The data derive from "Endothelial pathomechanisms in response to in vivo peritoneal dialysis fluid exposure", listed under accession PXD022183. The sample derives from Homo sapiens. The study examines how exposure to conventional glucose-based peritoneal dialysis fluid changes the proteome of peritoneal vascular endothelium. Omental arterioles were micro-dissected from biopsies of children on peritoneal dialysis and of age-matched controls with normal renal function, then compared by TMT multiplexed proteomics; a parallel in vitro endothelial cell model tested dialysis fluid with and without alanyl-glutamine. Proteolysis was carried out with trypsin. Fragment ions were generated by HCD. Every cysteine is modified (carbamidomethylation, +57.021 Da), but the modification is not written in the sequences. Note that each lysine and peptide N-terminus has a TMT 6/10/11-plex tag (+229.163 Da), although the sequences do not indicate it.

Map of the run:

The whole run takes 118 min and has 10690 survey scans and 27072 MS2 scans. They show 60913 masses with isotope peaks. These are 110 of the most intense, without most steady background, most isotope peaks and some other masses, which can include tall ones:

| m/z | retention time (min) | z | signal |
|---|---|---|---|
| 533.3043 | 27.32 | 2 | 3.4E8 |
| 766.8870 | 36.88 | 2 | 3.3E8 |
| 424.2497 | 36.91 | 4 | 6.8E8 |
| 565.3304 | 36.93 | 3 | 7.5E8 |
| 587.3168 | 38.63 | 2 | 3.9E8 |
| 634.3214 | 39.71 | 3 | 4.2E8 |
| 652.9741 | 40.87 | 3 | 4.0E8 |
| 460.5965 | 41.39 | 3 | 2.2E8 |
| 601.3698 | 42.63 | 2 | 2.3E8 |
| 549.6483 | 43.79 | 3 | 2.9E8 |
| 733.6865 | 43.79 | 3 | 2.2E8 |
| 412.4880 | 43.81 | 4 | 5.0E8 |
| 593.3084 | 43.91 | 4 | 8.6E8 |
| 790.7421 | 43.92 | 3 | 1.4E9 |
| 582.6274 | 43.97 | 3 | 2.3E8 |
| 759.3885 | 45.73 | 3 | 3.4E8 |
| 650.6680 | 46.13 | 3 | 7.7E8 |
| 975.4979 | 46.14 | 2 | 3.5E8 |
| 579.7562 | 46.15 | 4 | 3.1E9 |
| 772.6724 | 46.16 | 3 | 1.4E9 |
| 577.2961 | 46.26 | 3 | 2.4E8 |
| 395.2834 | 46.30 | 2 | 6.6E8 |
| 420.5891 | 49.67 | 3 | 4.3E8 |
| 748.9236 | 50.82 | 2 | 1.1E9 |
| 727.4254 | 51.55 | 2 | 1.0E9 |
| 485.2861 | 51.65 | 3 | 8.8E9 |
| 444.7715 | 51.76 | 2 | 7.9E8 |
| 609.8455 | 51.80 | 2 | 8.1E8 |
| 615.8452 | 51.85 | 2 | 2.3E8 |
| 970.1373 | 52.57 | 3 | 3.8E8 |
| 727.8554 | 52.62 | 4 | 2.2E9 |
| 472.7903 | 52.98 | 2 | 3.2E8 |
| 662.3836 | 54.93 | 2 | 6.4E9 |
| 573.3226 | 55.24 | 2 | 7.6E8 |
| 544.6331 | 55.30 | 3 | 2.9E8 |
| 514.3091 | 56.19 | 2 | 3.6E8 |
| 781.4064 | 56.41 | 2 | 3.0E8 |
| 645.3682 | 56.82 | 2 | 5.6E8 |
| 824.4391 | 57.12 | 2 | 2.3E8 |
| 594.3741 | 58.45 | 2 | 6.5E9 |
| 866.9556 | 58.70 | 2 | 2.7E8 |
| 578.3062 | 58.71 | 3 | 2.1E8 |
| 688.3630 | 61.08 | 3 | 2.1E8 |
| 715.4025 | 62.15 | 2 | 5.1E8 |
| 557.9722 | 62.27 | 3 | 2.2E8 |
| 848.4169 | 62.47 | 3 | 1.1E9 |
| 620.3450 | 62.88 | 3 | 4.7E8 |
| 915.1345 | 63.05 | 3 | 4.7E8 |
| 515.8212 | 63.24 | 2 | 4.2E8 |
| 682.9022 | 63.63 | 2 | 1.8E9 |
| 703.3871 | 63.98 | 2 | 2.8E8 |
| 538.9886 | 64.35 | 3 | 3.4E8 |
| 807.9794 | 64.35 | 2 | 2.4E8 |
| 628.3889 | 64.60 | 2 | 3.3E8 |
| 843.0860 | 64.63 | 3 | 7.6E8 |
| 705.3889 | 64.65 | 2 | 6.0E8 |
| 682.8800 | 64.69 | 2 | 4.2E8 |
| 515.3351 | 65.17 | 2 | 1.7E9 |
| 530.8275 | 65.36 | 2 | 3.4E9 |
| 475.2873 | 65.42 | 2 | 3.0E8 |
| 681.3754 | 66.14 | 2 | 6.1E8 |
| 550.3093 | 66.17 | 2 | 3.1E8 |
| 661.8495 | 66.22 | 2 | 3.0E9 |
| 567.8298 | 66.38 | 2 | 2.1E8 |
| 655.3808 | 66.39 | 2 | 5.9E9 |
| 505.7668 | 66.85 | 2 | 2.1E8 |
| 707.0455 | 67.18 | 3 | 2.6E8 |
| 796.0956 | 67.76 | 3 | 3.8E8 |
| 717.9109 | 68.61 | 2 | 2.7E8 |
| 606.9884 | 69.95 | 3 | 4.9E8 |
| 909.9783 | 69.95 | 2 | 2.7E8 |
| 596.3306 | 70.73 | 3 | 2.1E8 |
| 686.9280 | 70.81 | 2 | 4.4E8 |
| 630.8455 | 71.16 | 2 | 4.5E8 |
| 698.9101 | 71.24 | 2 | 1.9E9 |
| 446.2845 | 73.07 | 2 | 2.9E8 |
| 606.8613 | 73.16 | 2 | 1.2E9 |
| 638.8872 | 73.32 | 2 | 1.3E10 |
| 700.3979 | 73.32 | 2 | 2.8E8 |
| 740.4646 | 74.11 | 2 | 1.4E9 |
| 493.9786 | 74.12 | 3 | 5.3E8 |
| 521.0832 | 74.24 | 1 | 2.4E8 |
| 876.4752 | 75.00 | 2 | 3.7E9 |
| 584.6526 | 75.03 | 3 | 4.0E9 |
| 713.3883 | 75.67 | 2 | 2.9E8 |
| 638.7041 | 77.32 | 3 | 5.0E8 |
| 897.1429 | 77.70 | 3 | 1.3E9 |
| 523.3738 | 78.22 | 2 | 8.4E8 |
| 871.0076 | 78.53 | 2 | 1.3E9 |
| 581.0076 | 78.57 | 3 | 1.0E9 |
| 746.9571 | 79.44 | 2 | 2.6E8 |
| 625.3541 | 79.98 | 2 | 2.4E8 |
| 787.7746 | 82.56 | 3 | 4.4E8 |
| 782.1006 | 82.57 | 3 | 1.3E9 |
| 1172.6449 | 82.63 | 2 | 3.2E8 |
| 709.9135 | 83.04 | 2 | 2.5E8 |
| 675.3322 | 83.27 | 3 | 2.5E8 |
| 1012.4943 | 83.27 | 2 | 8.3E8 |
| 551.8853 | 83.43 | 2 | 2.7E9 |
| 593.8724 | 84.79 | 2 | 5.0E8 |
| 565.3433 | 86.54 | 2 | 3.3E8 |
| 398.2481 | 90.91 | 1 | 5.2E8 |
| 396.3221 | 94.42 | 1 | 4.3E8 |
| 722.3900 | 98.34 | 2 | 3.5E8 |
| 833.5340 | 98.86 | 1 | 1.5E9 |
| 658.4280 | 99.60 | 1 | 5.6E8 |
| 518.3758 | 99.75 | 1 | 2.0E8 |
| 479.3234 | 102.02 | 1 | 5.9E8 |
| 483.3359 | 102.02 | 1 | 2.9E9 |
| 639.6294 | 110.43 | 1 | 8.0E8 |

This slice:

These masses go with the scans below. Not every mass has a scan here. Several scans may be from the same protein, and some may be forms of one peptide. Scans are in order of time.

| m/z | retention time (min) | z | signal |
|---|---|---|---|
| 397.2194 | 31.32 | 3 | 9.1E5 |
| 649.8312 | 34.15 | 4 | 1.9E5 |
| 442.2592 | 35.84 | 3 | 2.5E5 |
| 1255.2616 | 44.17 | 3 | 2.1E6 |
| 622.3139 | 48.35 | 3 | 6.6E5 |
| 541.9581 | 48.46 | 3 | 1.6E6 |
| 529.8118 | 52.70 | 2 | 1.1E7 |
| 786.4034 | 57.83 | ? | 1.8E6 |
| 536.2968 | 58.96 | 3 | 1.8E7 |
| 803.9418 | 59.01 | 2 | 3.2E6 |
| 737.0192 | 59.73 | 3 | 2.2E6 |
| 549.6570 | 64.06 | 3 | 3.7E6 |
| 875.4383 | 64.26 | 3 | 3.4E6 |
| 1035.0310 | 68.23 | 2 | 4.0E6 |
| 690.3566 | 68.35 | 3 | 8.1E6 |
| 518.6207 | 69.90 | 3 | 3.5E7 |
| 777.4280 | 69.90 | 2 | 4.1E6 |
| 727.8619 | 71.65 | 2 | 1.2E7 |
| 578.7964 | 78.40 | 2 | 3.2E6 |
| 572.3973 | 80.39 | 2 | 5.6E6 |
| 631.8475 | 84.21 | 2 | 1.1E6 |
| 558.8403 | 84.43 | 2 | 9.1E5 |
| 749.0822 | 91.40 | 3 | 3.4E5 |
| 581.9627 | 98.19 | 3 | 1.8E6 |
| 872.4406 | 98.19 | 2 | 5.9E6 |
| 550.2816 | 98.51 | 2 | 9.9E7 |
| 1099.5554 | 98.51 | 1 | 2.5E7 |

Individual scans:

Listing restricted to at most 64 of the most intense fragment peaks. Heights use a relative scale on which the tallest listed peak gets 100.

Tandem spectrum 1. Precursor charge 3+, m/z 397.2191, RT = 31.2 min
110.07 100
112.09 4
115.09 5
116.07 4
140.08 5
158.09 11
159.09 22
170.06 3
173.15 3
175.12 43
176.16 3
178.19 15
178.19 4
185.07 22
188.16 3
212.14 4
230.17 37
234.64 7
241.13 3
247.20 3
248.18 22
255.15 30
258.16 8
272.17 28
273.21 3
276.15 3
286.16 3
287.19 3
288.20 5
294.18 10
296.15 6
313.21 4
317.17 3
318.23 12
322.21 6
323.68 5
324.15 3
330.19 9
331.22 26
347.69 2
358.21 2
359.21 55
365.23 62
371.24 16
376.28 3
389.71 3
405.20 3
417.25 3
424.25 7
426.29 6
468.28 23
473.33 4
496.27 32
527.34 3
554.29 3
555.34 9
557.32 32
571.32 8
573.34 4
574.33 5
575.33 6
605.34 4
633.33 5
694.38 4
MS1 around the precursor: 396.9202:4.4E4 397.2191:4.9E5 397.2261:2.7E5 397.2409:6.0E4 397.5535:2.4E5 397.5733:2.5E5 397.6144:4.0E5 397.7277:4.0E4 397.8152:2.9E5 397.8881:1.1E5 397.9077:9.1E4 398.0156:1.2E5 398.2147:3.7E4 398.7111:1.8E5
Annotation: H immonium = 110.07; b1 = 359.21; y1 = 175.12; intact tag = 230.17; b2 = 496.27; y4 = 557.32; y2-NH3 = 255.15; y2 = 272.17; a1 = 331.22; a2 = 468.28; W immonium = 159.09; y3 = 371.24; y1-NH3 = 158.09; int. WV-CO = 258.16; int. HW-CO = 296.15; b3 = 633.33; y5 = 694.38; a3 = 605.34; R-NH3 immonium = 112.09; int. HW = 324.15; int. WV = 286.16; b3^2 = 317.17; y5^2 = 347.69
Candidate peptides:
1. EHHWVPR | 0.99
From: Eukaryotic translation initiation factor 4 gamma 2 (EIF4G2, P78344)

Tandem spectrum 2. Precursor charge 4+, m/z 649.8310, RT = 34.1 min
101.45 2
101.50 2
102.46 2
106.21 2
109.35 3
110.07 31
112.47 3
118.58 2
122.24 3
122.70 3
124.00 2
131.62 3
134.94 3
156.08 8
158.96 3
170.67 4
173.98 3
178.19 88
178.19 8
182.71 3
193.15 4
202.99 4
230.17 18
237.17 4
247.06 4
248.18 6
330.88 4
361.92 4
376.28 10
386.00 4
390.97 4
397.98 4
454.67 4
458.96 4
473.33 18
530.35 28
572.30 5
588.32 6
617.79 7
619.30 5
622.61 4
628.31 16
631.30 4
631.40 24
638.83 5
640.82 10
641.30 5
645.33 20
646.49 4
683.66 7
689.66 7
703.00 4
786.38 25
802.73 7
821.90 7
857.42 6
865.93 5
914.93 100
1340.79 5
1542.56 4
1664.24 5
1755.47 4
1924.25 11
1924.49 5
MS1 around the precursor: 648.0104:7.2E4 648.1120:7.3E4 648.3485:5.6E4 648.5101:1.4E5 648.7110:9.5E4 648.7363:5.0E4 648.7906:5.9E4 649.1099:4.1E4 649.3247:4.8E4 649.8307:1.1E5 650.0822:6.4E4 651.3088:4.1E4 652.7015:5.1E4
Annotation: b16^2 = 914.93; H immonium = 110.07; y3 = 530.35; b13^2 = 786.38; y4 = 631.40; p-H2O^4 = 645.33; intact tag = 230.17; y2 = 473.33; y1 = 376.28; b18^3 = 689.66; b14^2 = 821.90; b15^2 = 857.42; b4 = 588.32; b9^2 = 572.30; y2^2 = 237.17
Candidate peptides:
1. AEGTVNEGRPESDAADHTGPK | 0.99
From: Mitochondrial assembly of ribosomal large subunit protein 1 (MALSU1, Q96EH3)

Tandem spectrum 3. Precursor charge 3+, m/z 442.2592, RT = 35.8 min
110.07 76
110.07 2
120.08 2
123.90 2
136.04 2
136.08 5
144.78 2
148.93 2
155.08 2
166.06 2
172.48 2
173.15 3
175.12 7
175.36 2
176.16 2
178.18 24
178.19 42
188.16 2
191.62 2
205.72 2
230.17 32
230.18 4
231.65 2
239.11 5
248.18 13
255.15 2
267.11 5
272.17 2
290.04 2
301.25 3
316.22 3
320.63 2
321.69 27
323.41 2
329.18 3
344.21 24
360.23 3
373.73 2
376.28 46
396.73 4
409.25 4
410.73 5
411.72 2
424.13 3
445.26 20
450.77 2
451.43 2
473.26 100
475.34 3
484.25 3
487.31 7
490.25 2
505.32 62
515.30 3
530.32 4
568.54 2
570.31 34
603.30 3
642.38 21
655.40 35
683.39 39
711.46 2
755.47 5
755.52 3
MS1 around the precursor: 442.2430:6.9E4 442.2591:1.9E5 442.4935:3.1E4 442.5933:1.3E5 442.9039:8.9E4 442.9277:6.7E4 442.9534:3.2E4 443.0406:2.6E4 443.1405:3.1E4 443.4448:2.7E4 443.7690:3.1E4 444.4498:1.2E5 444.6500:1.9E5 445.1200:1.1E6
Annotation: b2 = 473.26; H immonium = 110.07; y2 = 505.32; y1 = 376.28; b4 = 683.39; a4 = 655.40; b3 = 570.31; intact tag = 230.17; y3^2 = 321.69; b1 = 344.21; y3 = 642.38; a2 = 445.26; y2-H2O = 487.31; int. HE = 267.11; y4 = 755.47; b5^2 = 410.73; int. HE-CO = 239.11; a1 = 316.22
Candidate peptides:
1. NEPLHEK | 0.98
From: Leiomodin-1 (LMOD1, P29536)

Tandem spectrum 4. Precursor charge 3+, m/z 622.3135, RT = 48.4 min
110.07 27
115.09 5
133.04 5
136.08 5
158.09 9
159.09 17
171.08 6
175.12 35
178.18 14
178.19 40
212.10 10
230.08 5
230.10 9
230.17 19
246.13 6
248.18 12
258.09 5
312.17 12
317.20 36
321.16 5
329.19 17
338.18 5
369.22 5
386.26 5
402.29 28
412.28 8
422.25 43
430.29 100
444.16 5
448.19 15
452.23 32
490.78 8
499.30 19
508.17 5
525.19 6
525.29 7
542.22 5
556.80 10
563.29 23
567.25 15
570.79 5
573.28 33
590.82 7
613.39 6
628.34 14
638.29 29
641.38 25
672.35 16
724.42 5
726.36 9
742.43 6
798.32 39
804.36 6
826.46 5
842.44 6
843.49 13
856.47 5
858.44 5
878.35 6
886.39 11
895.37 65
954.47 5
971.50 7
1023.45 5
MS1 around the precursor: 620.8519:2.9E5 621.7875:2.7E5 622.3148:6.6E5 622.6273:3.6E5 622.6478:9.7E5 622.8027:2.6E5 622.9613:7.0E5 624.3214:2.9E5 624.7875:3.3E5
Annotation: y1 = 175.12; b3 = 573.28; H immonium = 110.07; y5 = 499.30; intact tag = 230.17; W immonium = 159.09; y3 = 329.19; b4 = 672.35; y6 = 628.34; y3-NH3 = 312.17; y1-NH3 = 158.09; b5 = 858.44
Candidate peptides:
1. NNDVWQNHEAVPGR | 0.99
From: Golgi integral membrane protein 4 (GOLIM4, O00461)

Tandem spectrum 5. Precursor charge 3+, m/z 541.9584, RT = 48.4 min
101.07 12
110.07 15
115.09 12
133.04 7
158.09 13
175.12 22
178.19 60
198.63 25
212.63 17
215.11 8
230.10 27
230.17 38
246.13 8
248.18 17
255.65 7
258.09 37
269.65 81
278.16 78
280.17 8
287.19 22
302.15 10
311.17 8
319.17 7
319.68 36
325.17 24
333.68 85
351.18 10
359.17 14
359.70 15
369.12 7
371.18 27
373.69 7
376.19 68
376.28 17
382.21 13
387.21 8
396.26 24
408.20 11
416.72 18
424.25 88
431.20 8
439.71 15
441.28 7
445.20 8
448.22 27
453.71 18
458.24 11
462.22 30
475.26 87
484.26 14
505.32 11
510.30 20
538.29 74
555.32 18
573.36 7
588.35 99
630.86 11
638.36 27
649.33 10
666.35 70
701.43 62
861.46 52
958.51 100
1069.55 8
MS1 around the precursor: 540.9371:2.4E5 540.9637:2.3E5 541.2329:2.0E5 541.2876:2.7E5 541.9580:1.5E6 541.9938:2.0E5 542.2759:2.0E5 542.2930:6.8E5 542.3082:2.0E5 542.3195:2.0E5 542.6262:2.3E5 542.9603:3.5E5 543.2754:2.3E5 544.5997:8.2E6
Annotation: y9 = 958.51; y6 = 588.35; b2 = 424.25; y5 = 475.26; b4^2 = 333.68; b3^2 = 269.65; b3 = 538.29; b4 = 666.35; y4 = 376.19; y7 = 701.43; y8 = 861.46; intact tag = 230.17; int. PC = 258.09; b6^2 = 462.22; a4 = 638.36; int. PCL = 371.18; int. PC-CO = 230.10; b4-NH3^2 = 325.17; a2 = 396.26; y1 = 175.12; b1 = 287.19; a3 = 510.30; b6-NH3^2 = 453.71; b2^2 = 212.63; H immonium = 110.07; int. PCLL = 484.26; y4-NH3 = 359.17; y1-NH3 = 158.09; b5^2 = 382.21; Q immonium = 101.07; y5-NH3 = 458.24; b4-NH3 = 649.33; y3-NH3 = 302.15; y2-NH3 = 215.11; y10-NH3 = 1069.55; int. CLL = 387.21; C(cam) immonium = 133.04; y3 = 319.17; b5-NH3^2 = 373.69
Candidate peptides:
1. GHNQPCLLVGSGR | 0.99
From: Multifunctional protein CAD (CAD, P27708)

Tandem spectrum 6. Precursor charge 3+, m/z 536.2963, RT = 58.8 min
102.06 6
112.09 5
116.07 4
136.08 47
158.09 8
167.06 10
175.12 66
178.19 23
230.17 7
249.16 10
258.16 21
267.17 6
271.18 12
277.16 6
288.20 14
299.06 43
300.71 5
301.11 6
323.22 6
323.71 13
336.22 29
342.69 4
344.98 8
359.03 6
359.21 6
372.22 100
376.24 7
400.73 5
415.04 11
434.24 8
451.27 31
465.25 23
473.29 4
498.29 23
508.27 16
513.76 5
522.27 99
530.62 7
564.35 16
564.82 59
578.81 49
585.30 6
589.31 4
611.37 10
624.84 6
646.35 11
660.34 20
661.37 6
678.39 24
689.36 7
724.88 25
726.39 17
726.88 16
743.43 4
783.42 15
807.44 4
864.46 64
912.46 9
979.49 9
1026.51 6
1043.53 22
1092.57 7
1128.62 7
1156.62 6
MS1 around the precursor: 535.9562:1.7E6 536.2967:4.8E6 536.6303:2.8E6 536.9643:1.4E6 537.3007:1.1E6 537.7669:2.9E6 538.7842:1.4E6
Annotation: b4^2 = 372.22; b7^2 = 522.27; y1 = 175.12; y7 = 864.46; b8^2 = 578.81; Y immonium = 136.08; y3 = 451.27; y5 = 678.39; b2-NH3 = 498.29; b6^2 = 465.25; b7 = 1043.53; b2^2 = 258.16; b9^2 = 660.34; y4 = 564.35; b5-NH3 = 783.42; y2 = 288.20; y2-NH3 = 271.18; b3-NH3 = 611.37; int. IY-CO = 249.16; b6-NH3 = 912.46; y8 = 979.49; y3-NH3 = 434.24; y1-NH3 = 158.09; a8 = 1128.62; intact tag = 230.17; y9 = 1092.57; p-NH3^3 = 530.62; y5-NH3 = 661.37; b1 = 359.21; int. IY = 277.16; int. GEN = 301.11; y10^2 = 624.84; b7-NH3 = 1026.51; E immonium = 102.06; b8 = 1156.62; b5^2 = 400.73; b7-NH3^2 = 513.76; R-NH3 immonium = 112.09; y6 = 807.44; b4 = 743.43
Candidate peptides:
1. ERLDGENIYIR | 0.99
From: Protein 4.1 (EPB41, P11171)

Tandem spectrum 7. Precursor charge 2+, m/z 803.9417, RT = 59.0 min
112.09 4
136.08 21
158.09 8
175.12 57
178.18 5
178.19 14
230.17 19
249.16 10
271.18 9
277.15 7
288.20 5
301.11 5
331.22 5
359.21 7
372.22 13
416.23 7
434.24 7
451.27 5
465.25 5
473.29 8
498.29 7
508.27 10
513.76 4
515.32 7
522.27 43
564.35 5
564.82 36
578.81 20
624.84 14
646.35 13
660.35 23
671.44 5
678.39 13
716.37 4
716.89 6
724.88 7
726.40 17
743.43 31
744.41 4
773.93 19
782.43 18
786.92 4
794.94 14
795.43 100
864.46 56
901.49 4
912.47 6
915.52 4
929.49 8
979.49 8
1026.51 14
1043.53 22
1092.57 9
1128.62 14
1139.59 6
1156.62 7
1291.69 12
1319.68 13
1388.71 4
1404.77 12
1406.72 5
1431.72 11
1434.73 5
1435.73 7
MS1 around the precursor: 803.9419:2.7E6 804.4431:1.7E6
The same neutral mass as scan 6, at another charge and at about the same time. The peaks in common include scan 6's y2, y3, y4, y5, y7, y8, y9 and y10^2.
Annotation: p-NH3^2 = 795.43; y1 = 175.12; y7 = 864.46; b7^2 = 522.27; b4 = 743.43; b9^2 = 660.35; b7 = 1043.53; Y immonium = 136.08; b8^2 = 578.81; intact tag = 230.17; b5-H2O = 782.43; b4-NH3 = 726.40; b7-NH3 = 1026.51; a8 = 1128.62; y10^2 = 624.84; p-H2O^2 = 794.94; b9 = 1319.68; y5 = 678.39; a9 = 1291.69; int. IY-CO = 249.16; y9 = 1092.57; y2-NH3 = 271.18; b6 = 929.49; y1-NH3 = 158.09; y8 = 979.49; b2 = 515.32; b8 = 1156.62; b1 = 359.21; y3-NH3 = 434.24; int. IY = 277.15; b2-NH3 = 498.29; b6-NH3 = 912.47; b8-NH3 = 1139.59; b10^2 = 716.89; y3 = 451.27; y2 = 288.20; b6^2 = 465.25; int. GEN = 301.11; y4 = 564.35; a1 = 331.22; b7-NH3^2 = 513.76; a6 = 901.49; R-NH3 immonium = 112.09
Candidate peptides:
1. ERLDGENIYIR | 0.99
From: Protein 4.1 (EPB41, P11171)

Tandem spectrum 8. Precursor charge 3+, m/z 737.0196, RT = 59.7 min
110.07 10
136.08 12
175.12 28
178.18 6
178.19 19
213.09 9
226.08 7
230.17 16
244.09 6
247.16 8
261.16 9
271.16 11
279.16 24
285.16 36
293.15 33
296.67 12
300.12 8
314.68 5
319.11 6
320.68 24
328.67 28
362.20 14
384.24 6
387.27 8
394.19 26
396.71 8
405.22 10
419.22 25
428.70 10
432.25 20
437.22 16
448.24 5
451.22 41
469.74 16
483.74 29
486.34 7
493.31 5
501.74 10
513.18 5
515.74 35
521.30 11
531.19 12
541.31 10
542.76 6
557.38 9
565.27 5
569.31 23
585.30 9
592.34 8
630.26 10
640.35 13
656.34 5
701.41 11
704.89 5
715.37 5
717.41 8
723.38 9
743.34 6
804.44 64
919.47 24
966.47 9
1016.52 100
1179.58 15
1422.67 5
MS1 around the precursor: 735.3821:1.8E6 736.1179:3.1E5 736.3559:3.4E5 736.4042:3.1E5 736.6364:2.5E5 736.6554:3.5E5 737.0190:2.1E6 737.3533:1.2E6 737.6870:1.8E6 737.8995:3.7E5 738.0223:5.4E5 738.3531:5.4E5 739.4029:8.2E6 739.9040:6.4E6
Annotation: y9 = 1016.52; y7 = 804.44; b6^2 = 451.22; b3^2 = 285.16; b7^2 = 515.74; y1 = 175.12; b5^2 = 394.19; y8 = 919.47; b4^2 = 320.68; b3 = 569.31; b2 = 432.25; intact tag = 230.17; y10 = 1179.58; b4 = 640.35; Y immonium = 136.08; int. PDSCA = 531.19; a3 = 541.31; int. PDSCAV = 630.26; H immonium = 110.07; y5 = 557.38; b5-CH4SO = 723.38; b7-CH4SO = 966.47; int. PD = 213.09; y3 = 387.27; int. PDS = 300.12; y6 = 717.41; y4 = 486.34; int. NE-H2O = 226.08; int. SCA = 319.11; int. NE = 244.09; y12 = 1422.67
Candidate peptides:
1. MAHAM(+15.99)NEYPDSCAVLVR | 0.85
2. M(+15.99)AHAMNEYPDSCAVLVR | 0.10
The fragments leave the site open.
From: Methylthioribulose-1-phosphate dehydratase (APIP, Q96GX9)

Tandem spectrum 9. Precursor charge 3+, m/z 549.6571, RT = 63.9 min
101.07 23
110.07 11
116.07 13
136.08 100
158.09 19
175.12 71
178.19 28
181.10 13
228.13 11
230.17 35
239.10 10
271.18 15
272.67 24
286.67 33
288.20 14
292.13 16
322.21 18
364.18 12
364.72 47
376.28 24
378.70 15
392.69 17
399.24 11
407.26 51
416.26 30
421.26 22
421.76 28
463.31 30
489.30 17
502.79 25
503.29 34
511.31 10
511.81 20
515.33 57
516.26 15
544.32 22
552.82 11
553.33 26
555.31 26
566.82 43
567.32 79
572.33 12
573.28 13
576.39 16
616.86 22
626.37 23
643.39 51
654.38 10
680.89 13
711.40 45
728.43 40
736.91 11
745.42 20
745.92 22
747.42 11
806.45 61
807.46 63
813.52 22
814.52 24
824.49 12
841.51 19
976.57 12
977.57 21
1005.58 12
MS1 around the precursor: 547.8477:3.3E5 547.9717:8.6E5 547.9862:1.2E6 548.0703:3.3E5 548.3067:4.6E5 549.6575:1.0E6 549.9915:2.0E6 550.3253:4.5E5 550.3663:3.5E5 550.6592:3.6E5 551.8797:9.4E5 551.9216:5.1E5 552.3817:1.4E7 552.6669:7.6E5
Annotation: Y immonium = 136.08; y1 = 175.12; y6 13C = 807.46; y6 = 806.45; y4 = 515.33; y5 = 643.39; b5^2 = 364.72; b5-NH3 = 711.40; b8^2 = 566.82; b5 = 728.43; intact tag = 230.17; b3^2 = 286.67; y3 = 416.26; b3-NH3 = 555.31; b7^2 = 502.79; y5-NH3 = 626.37; Q immonium = 101.07; b6^2 = 421.26; a6 = 813.52; y1-NH3 = 158.09; b6 = 841.51; int. YQ = 292.13; y2-NH3 = 271.18; y2 = 288.20; y8 = 976.57; b3 = 572.33; b6-NH3 = 824.49; int. QV = 228.13; y3-NH3 = 399.24; b4-NH3 = 654.38
Candidate peptides:
1. RGEVGIYQVQLR | 0.99
From: Integrin beta-4 (ITGB4, P16144)

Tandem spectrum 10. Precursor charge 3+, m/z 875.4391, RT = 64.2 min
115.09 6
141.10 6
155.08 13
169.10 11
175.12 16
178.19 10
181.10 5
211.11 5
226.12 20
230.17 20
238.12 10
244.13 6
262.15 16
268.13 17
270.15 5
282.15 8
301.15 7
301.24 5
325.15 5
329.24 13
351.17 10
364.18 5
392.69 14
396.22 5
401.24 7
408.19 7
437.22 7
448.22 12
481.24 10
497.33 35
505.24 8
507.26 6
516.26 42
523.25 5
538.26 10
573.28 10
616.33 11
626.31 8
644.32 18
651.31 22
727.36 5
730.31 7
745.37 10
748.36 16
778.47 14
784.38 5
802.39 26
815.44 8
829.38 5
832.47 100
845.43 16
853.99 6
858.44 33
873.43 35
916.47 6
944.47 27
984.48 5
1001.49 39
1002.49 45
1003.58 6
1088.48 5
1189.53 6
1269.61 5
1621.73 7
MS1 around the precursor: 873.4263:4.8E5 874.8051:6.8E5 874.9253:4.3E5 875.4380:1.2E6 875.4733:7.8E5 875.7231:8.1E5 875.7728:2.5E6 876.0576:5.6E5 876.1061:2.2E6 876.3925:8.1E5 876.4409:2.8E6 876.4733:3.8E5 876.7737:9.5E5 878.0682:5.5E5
Annotation: b3 = 497.33; intact tag = 230.17; y2 = 262.15; y1 = 175.12; b6 = 778.47; b1 = 329.24; y14 = 1621.73; y6 = 730.31; b8 = 1003.58; y10 = 1189.53; a1 = 301.24; y7 = 829.38; y9 = 1088.48
Candidate peptides:
1. VPAPPSPQPATYTCVVSHEDSR | 0.90
From: Immunoglobulin delta heavy chain (P0DOX3) (or a close relative)

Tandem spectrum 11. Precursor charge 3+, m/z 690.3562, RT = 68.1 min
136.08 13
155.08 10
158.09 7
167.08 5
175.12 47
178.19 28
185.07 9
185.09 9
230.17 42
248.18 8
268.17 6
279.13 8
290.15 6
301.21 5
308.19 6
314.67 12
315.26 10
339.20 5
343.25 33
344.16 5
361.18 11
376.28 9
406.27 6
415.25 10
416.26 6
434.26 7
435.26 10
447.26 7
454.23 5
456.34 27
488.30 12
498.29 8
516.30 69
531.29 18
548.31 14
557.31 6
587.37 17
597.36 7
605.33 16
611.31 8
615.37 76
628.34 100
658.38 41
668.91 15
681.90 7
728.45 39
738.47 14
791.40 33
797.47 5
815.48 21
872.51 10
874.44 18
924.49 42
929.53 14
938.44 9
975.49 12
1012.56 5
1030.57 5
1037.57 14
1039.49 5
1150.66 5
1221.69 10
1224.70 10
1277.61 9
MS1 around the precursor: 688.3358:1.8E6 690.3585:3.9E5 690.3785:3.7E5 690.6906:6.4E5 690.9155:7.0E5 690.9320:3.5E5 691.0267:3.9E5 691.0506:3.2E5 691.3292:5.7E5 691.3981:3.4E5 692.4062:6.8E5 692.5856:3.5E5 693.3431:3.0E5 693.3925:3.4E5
Annotation: y6 = 628.34; b4 = 615.37; b3 = 516.30; y1 = 175.12; intact tag = 230.17; b5 = 728.45; y7 = 791.40; b6 = 815.48; y8-CH4SO = 874.44; y5 = 531.29; a4 = 587.37; b8 = 929.53; Y immonium = 136.08; y6^2 = 314.67; a3 = 488.30; y9-CH4SO = 975.49; y3 = 361.18; b2 = 415.25; int. PG = 155.08; b7 = 872.51; y13-CH4SO = 1277.61; y8 = 938.44; b3-H2O = 498.29; y6-NH3 = 611.31; b4-H2O = 597.36; y1-NH3 = 158.09; y2 = 290.15; int. PGI = 268.17; y3-NH3 = 344.16; y9 = 1039.49; int. PGIAD = 454.23; b6-H2O = 797.47; b9 = 1030.57; int. PGIA = 339.20; b9-H2O = 1012.56; b1 = 301.21
Candidate peptides:
1. ANTVLSGGTTM(+15.99)YPGIADR | 0.99
From: Actin, cytoplasmic 1 (ACTB, P60709) (or a close relative)

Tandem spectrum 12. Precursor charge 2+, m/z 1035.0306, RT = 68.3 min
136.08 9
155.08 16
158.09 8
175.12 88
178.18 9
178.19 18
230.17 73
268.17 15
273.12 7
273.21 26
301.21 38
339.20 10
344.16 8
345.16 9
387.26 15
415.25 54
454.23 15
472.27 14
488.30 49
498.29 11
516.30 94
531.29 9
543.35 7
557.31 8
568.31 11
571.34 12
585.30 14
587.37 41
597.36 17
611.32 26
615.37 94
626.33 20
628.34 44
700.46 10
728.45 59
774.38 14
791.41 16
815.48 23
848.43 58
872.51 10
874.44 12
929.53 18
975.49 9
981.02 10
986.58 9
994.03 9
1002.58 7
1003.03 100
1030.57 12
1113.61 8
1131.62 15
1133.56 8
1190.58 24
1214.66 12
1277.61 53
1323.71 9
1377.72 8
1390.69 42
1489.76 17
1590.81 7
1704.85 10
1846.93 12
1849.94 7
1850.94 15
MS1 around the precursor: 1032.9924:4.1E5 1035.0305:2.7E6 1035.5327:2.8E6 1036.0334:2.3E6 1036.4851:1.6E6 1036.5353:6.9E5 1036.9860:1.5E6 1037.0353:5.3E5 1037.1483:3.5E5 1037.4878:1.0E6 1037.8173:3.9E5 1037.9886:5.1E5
The same neutral mass as scan 11, at another charge and at about the same time. Shared peaks include that scan's b6, b7, b8, b9, y1, y5, y6 and y7.
Annotation: p-CH4SO^2 = 1003.03; b4 = 615.37; b3 = 516.30; y1 = 175.12; intact tag = 230.17; b5 = 728.45; b2 = 415.25; y13-CH4SO = 1277.61; a3 = 488.30; y6 = 628.34; y14-CH4SO = 1390.69; a4 = 587.37; b1 = 301.21; y6-NH3 = 611.32; a1 = 273.21; y12-CH4SO = 1190.58; b6 = 815.48; b8 = 929.53; b4-H2O = 597.36; y15-CH4SO = 1489.76; y7 = 791.41; int. PG = 155.08; a2 = 387.26; b10 = 1131.62; int. PGIAD = 454.23; int. PGI = 268.17; y7-NH3 = 774.38; y8-CH4SO = 874.44; b9 = 1030.57; b11-CH4SO = 1214.66; b3-H2O = 498.29; y17-CH4SO = 1704.85; a5 = 700.46; b7 = 872.51; int. PGIA = 339.20; Y immonium = 136.08; y5 = 531.29; y9-CH4SO = 975.49; y11-CH4SO = 1133.56; y1-NH3 = 158.09; b12-CH4SO = 1377.72; y3-NH3 = 344.16; b10-H2O = 1113.61; y2-NH3 = 273.12; y16-CH4SO = 1590.81; a9 = 1002.58
Candidate peptides:
1. ANTVLSGGTTM(+15.99)YPGIADR | 0.99
From: Actin, cytoplasmic 1 (ACTB, P60709) (or a close relative)

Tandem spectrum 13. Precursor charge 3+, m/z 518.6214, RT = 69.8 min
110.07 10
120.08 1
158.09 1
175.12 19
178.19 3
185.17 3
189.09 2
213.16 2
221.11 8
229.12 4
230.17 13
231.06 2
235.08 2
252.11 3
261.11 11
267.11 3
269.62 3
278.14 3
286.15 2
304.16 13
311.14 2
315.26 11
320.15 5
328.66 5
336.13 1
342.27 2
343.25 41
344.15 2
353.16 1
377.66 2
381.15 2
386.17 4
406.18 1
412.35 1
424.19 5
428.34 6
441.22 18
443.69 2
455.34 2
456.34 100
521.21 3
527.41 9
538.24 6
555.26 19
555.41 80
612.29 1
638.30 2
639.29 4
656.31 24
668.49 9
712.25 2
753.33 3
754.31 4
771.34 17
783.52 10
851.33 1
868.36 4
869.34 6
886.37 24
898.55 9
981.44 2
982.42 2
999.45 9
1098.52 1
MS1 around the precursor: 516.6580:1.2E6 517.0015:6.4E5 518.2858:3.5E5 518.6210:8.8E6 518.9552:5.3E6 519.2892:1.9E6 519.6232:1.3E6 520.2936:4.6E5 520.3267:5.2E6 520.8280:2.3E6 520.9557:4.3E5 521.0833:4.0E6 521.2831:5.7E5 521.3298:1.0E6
Annotation: b2 = 456.34; b3 = 555.41; b1 = 343.25; y7 = 886.37; y5 = 656.31; y1 = 175.12; y4 = 555.26; y3 = 441.22; y6 = 771.34; intact tag = 230.17; y2 = 304.16; a1 = 315.26; b5 = 783.52; H immonium = 110.07; b4 = 668.49; y8 = 999.45; b6 = 898.55; a3 = 527.41; y3^2 = 221.11; y4-NH3 = 538.24; a2 = 428.34; y7-NH3 = 869.34; y5^2 = 328.66; y3-NH3 = 424.19; y5-NH3^2 = 320.15; y7-H2O = 868.36; int. LD = 229.12; y6-NH3 = 754.31; y5-NH3 = 639.29; y6^2 = 386.17; y4^2 = 278.14; int. HE = 267.11; int. LV-CO = 185.17; y4-NH3^2 = 269.62; int. NH = 252.11; y6-H2O = 753.33; int. LDD = 344.15; y7^2 = 443.69; y2-H2O = 286.15; y8-NH3 = 982.42; y8-H2O = 981.44; y5-H2O = 638.30; int. NHE = 381.15; int. LV = 213.16; int. DD = 231.06; y6-NH3^2 = 377.66; int. TNH = 353.16; y9 = 1098.52; y1-NH3 = 158.09
Candidate peptides:
1. ILVLDDTNHER | 0.99
From: 2',3'-cyclic-nucleotide 3'-phosphodiesterase (CNP, P09543)

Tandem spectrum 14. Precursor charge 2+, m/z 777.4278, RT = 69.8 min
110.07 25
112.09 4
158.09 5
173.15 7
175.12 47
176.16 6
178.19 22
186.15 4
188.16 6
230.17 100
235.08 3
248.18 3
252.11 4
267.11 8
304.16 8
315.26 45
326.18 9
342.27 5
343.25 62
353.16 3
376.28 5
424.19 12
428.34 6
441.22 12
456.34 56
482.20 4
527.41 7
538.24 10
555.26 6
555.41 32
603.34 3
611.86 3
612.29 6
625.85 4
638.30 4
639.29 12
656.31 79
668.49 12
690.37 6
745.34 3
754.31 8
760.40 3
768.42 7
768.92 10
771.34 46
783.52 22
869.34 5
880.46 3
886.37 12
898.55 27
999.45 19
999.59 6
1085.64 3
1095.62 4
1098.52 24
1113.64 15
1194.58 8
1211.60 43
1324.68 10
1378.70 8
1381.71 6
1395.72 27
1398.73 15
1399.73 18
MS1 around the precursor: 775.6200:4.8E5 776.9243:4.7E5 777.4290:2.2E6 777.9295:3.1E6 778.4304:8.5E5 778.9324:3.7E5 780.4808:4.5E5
Same neutral mass as scan 13, in a different charge state and at about the same time. The peaks in common include scan 13's y2, y3, y4, y5, y6, y7, y8 and y9.
Annotation: intact tag = 230.17; y5 = 656.31; b1 = 343.25; b2 = 456.34; y1 = 175.12; y6 = 771.34; a1 = 315.26; y10 = 1211.60; b3 = 555.41; b6 = 898.55; H immonium = 110.07; y9 = 1098.52; b5 = 783.52; y8 = 999.45; b8 = 1113.64; b4 = 668.49; y3 = 441.22; y3-NH3 = 424.19; y5-NH3 = 639.29; y7 = 886.37; p-NH3^2 = 768.92; y4-NH3 = 538.24; y6-NH3 = 754.31; int. HE = 267.11; y2 = 304.16; y10-NH3 = 1194.58; a3 = 527.41; p-H2O^2 = 768.42; b7 = 999.59; b10^2 = 690.37; y4 = 555.26; a2 = 428.34; y7-NH3 = 869.34; y1-NH3 = 158.09; int. TNHE = 482.20; R-NH3 immonium = 112.09; b8-H2O = 1095.62; b9^2 = 625.85; int. NH = 252.11; y5-H2O = 638.30; int. TNH = 353.16; a8 = 1085.64
Candidate peptides:
1. ILVLDDTNHER | 0.99
From: 2',3'-cyclic-nucleotide 3'-phosphodiesterase (CNP, P09543)

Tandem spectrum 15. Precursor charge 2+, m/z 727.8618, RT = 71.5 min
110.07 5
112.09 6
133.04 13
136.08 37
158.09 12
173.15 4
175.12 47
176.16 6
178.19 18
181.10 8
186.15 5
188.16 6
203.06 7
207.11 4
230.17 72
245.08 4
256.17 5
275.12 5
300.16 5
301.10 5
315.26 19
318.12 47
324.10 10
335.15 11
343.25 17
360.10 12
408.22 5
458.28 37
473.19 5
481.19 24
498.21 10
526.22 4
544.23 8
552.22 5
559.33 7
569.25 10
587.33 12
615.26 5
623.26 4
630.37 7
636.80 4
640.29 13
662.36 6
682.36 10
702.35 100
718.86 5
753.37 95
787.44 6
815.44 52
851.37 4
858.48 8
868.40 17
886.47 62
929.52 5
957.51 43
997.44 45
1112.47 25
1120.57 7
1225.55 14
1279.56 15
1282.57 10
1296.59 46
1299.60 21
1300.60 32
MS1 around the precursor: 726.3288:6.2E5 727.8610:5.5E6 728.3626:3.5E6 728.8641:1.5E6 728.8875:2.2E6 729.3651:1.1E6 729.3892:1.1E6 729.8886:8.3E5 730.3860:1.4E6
Annotation: b4 = 702.35; y6 = 753.37; intact tag = 230.17; b6 = 886.47; b5 = 815.44; y2-NH3 = 318.12; y1 = 175.12; y8 = 997.44; b7 = 957.51; b2 = 458.28; Y immonium = 136.08; y9 = 1112.47; y3-NH3 = 481.19; a1 = 315.26; y7 = 868.40; b1 = 343.25; y5 = 640.29; C(cam) immonium = 133.04; b3 = 587.33; int. DED = 360.10; y1-NH3 = 158.09; y2 = 335.15; y4 = 569.25; y3 = 498.21; int. YC = 324.10; a6 = 858.48; b8 = 1120.57; a3 = 559.33; a5 = 787.44; R-NH3 immonium = 112.09; int. DEDL = 473.19; y4-NH3 = 552.22; int. LAA = 256.17; a7 = 929.52; int. DLA = 300.16; p-H2O^2 = 718.86; y7-NH3 = 851.37; y5-NH3 = 623.26; int. DE = 245.08
Candidate peptides:
1. LDEDLAAYCR | 0.99
From: 2',3'-cyclic-nucleotide 3'-phosphodiesterase (CNP, P09543)

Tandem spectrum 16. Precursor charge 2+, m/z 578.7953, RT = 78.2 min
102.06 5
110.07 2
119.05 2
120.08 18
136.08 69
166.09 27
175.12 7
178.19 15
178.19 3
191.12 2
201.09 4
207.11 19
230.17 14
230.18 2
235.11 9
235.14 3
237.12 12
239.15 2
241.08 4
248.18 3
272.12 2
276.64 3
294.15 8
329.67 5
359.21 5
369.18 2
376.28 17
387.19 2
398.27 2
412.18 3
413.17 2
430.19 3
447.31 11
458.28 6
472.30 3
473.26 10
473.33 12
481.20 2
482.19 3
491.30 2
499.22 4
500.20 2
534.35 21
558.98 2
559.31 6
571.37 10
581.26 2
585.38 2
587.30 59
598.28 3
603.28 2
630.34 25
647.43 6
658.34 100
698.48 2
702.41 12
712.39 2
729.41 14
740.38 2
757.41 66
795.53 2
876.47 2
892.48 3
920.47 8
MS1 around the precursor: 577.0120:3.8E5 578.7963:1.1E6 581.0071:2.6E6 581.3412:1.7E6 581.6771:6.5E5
Annotation: b4 = 658.34; Y immonium = 136.08; b5 = 757.41; b3 = 587.30; y1 = 166.09; a4 = 630.34; int. YA-CO = 207.11; F immonium = 120.08; intact tag = 230.17; a5 = 729.41; y2 = 237.12; b2 = 473.26; int. YA = 235.11; b6 = 920.47; a3 = 559.31; b1 = 359.21; E immonium = 102.06; a6 = 892.48; b5-NH3 = 740.38
Candidate peptides:
1. ENNAVYAF | 0.99
From: Adapter SH3BGRL (SH3BGRL, O75368)

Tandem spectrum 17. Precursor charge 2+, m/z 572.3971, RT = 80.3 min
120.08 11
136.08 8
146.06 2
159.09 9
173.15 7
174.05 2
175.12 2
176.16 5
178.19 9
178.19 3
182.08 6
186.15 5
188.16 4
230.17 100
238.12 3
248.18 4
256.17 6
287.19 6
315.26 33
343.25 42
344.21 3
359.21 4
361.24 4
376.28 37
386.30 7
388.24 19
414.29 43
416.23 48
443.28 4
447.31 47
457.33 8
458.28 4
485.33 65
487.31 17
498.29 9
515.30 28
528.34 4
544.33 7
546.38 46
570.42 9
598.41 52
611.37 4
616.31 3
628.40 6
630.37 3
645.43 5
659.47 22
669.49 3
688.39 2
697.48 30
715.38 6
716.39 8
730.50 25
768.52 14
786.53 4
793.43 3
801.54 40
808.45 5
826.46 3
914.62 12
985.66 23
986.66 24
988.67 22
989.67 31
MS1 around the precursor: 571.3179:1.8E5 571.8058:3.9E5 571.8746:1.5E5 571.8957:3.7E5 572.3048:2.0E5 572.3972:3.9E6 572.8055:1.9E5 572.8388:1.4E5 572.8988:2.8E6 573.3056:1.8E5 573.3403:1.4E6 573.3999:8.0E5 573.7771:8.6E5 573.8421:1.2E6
Annotation: intact tag = 230.17; b3 = 485.33; b4 = 598.41; y2 = 447.31; y3 = 546.38; b2 = 414.29; b1 = 343.25; y6 = 801.54; y1 = 376.28; a1 = 315.26; b5 = 697.48; y5 = 730.50; y4 = 659.47; b6 = 768.52; a4 = 570.42; a3 = 457.33; a2 = 386.30; int. AAI = 256.17; a5 = 669.49
Candidate peptides:
1. LAAIVAK | 0.99
From: Large ribosomal subunit protein uL13 (RPL13A, P40429)

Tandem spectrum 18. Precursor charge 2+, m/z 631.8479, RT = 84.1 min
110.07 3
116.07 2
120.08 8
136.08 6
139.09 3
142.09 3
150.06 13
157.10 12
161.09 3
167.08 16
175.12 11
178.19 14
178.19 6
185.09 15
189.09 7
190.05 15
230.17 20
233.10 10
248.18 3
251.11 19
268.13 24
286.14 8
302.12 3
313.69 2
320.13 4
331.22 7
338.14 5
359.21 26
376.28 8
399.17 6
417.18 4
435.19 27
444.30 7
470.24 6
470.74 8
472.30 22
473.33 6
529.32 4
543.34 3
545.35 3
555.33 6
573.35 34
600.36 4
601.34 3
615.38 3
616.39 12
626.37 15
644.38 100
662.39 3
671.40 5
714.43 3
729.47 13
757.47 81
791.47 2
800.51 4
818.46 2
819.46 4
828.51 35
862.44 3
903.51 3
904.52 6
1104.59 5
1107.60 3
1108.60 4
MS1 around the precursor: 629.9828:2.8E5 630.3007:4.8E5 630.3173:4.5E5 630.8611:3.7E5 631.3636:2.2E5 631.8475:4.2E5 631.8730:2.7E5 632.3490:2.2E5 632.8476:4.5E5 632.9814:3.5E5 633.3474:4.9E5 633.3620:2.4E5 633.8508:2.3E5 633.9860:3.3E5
Annotation: b4 = 644.38; b5 = 757.47; b6 = 828.51; b3 = 573.35; y4 = 435.19; b1 = 359.21; int. PST-H2O = 268.13; b2 = 472.30; intact tag = 230.17; y2 = 251.11; int. PS-H2O = 167.08; int. PS = 185.09; b4-H2O = 626.37; a5 = 729.47; y1 = 150.06; int. PS-CO = 157.10; a4 = 616.39; y2-H2O = 233.10; int. PST = 286.14; a1 = 331.22; int. ST = 189.09; a2 = 444.30; b3-H2O = 555.33; y3 = 338.14; y4-H2O = 417.18; a6 = 800.51; y3-H2O = 320.13; a3 = 545.35; int. ST-CO = 161.09
Candidate peptides:
1. EITALAPSTM | 0.99
From: Actin, cytoplasmic 1 (ACTB, P60709) (or a close relative)

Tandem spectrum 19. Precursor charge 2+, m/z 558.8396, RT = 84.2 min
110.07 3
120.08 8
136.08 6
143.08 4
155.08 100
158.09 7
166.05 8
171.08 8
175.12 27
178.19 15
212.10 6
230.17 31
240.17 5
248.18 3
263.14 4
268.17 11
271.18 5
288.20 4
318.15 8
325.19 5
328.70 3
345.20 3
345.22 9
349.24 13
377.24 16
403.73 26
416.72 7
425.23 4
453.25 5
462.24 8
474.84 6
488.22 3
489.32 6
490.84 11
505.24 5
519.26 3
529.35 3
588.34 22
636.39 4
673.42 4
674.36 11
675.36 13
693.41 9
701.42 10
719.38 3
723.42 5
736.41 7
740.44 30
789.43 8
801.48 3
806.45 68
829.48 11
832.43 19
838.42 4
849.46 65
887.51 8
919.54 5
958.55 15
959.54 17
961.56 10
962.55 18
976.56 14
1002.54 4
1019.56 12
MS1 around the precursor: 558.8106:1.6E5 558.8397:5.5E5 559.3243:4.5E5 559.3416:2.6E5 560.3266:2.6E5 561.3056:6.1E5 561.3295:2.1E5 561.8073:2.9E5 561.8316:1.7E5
Annotation: intact tag = 230.17; y6 = 740.44; y1 = 175.12; b3 = 588.34; b1 = 377.24; a1 = 349.24; b5 = 829.48; b4 = 701.42; F immonium = 120.08; y1-NH3 = 158.09; int. PNLQ = 453.25; y6-NH3 = 723.42; y2-NH3 = 271.18; int. PNL = 325.19; a4 = 673.42; y2 = 288.20; a5 = 801.48; y4 = 529.35
Candidate peptides:
1. FPNLQLR | 0.98
From: Pumilio homolog 2 (PUM2, Q8TB72)

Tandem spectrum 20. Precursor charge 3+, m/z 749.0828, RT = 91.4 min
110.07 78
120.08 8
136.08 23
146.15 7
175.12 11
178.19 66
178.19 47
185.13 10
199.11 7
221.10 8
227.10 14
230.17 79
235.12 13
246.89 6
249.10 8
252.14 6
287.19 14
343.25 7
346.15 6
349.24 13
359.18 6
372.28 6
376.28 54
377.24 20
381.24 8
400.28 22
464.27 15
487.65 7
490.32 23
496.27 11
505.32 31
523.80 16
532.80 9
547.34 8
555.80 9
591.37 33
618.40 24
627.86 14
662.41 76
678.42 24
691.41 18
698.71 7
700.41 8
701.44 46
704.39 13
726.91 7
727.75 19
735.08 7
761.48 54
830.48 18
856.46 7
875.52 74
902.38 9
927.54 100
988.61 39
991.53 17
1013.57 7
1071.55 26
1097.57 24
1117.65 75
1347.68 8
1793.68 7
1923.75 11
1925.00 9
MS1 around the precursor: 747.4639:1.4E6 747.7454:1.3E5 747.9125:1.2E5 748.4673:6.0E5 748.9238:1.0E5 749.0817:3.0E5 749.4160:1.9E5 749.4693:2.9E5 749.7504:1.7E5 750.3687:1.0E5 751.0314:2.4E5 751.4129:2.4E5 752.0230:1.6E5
Annotation: y6-CH4SO = 927.54; intact tag = 230.17; H immonium = 110.07; b4 = 662.41; b8 = 1117.65; b6 = 875.52; y1 = 376.28; b5 = 761.48; y4-CH4SO = 701.44; b7 = 988.61; b3 = 591.37; y2 = 505.32; y3 = 618.40; b2 = 490.32; b1 = 377.24; p-CH4SO^3 = 727.75; y5-CH4SO = 830.48; y6 = 991.53; y6-CH4SO^2 = 464.27; int. PE = 227.10; b9^2 = 627.86; a1 = 349.24; int. HP = 235.12; y6^2 = 496.27; y7-H2O^2 = 555.80; F immonium = 120.08; int. PE-CO = 199.11
Candidate peptides:
1. FLTAVNLEHPEM(+15.99)LEK | 0.99
From: Glutathione S-transferase kappa 1 (GSTK1, Q9Y2Q3)

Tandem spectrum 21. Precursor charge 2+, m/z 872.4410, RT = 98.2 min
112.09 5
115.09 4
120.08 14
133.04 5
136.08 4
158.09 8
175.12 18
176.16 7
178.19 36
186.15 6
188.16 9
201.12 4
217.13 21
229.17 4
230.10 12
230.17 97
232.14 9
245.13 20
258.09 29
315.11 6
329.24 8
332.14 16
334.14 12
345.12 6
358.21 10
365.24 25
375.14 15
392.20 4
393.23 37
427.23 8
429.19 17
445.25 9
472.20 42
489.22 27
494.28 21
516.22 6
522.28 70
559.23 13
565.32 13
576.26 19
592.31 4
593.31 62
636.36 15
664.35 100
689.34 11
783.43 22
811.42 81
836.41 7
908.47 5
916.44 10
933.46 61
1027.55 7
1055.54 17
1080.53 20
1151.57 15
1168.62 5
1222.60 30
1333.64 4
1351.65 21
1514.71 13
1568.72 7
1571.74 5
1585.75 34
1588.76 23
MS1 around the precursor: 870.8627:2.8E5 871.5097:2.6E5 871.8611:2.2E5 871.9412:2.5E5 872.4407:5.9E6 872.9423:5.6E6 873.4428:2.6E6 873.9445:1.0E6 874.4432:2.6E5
Annotation: b4 = 664.35; intact tag = 230.17; b5 = 811.42; b2 = 522.28; b3 = 593.31; y8 = 933.46; y4-NH3 = 472.20; b1 = 393.23; y11 = 1222.60; int. PC = 258.09; y4 = 489.22; a1 = 365.24; a5 = 783.43; int. FP-CO = 217.13; y12 = 1351.65; a2 = 494.28; int. FP = 245.13; y9 = 1080.53; y5 = 576.26; y1 = 175.12; b7 = 1055.54; a4 = 636.36; y10 = 1151.57; y3-NH3 = 375.14; F immonium = 120.08; a3 = 565.32; y5-NH3 = 559.23; int. PC-CO = 230.10; y6 = 689.34; int. PFL = 358.21; y8-NH3 = 916.44; int. PFLS = 445.25; y2 = 232.14; y1-NH3 = 158.09; a7 = 1027.55; y7 = 836.41; int. PCG = 315.11; int. SPC = 345.12; b6 = 908.47; C(cam) immonium = 133.04; b8 = 1168.62; R-NH3 immonium = 112.09; int. FPF = 392.20; y12-H2O = 1333.64; Y immonium = 136.08; int. LS = 201.12
Candidate peptides:
1. YEAAFPFLSPCGR | 0.99
From: UPF0598 protein C8orf82 (C8orf82, Q6P1X6)

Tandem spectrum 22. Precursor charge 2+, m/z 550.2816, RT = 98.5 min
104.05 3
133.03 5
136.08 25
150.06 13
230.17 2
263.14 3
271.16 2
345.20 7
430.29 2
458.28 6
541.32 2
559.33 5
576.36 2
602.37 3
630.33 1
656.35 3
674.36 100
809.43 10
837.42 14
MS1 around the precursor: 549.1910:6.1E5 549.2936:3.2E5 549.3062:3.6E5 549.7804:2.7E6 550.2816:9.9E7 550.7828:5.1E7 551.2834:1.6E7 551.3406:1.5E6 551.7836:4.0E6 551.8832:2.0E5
Annotation: b4 = 674.36; Y immonium = 136.08; b5 = 837.42; y1 = 150.06; a5 = 809.43; b1 = 345.20; b2 = 458.28; b3 = 559.33; M immonium = 104.05; y2 = 263.14; b4-H2O = 656.35; b3-H2O = 541.32; a2 = 430.29; intact tag = 230.17
Candidate peptides:
1. DLTDYLM | 0.99
From: Actin, cytoplasmic 1 (ACTB, P60709) (or a close relative)

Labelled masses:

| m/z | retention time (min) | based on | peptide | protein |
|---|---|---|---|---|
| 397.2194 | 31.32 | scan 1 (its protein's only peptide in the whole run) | EHHWVPR | EIF4G2 (rests on one peptide) |
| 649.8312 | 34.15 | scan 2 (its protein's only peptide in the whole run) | AEGTVNEGRPESDAADHTGPK | MALSU1 (rests on one peptide) |
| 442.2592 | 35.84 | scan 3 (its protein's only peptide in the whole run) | NEPLHEK | LMOD1 (rests on one peptide) |
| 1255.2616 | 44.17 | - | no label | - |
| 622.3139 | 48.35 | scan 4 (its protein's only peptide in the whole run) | NNDVWQNHEAVPGR | GOLIM4 (rests on one peptide) |
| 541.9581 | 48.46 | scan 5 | GHNQPCLLVGSGR | CAD |
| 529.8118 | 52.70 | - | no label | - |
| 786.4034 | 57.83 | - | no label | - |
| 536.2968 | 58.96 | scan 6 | ERLDGENIYIR | EPB41 |
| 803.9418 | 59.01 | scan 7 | ERLDGENIYIR | EPB41 |
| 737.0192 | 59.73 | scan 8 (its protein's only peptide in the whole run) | MAHAM(+15.99)NEYPDSCAVLVR (site uncertain) | APIP (rests on one peptide) |
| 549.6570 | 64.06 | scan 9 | RGEVGIYQVQLR | ITGB4 |
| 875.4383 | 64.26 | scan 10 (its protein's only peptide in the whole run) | VPAPPSPQPATYTCVVSHEDSR | Immunoglobulin delta heavy chain (P0DOX3) (or a close relative) (rests on one peptide) |
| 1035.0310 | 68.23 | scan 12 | ANTVLSGGTTM(+15.99)YPGIADR | ACTB (or a close relative) |
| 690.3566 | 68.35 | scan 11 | ANTVLSGGTTM(+15.99)YPGIADR | ACTB (or a close relative) |
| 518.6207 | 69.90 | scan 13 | ILVLDDTNHER | CNP |
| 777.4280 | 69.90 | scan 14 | ILVLDDTNHER | CNP |
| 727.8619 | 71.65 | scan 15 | LDEDLAAYCR | CNP |
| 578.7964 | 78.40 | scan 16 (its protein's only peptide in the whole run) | ENNAVYAF | SH3BGRL (rests on one peptide) |
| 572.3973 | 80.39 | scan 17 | LAAIVAK | RPL13A |
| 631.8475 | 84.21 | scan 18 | EITALAPSTM | ACTB (or a close relative) |
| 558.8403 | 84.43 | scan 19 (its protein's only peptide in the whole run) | FPNLQLR | PUM2 (rests on one peptide) |
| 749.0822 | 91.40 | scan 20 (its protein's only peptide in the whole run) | FLTAVNLEHPEM(+15.99)LEK | GSTK1 (rests on one peptide) |
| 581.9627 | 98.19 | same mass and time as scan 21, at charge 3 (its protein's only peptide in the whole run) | YEAAFPFLSPCGR | C8orf82 (rests on one peptide) |
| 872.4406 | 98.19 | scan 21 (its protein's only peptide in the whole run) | YEAAFPFLSPCGR | C8orf82 (rests on one peptide) |
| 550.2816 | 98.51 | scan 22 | DLTDYLM | ACTB (or a close relative) |
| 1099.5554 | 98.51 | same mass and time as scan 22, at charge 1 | DLTDYLM | ACTB (or a close relative) |

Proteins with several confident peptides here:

- Scans 11, 12, 18 and 22: 3 peptides of Actin, cytoplasmic 1 (ACTB, P60709). These scans cover residues 184-190, 295-312 and 316-325 of its 375 residues. Each could also come from a close relative.
- Scans 13, 14 and 15: 2 peptides of 2',3'-cyclic-nucleotide 3'-phosphodiesterase (CNP, P09543). These scans cover residues 103-112 and 118-128 of its 421 residues.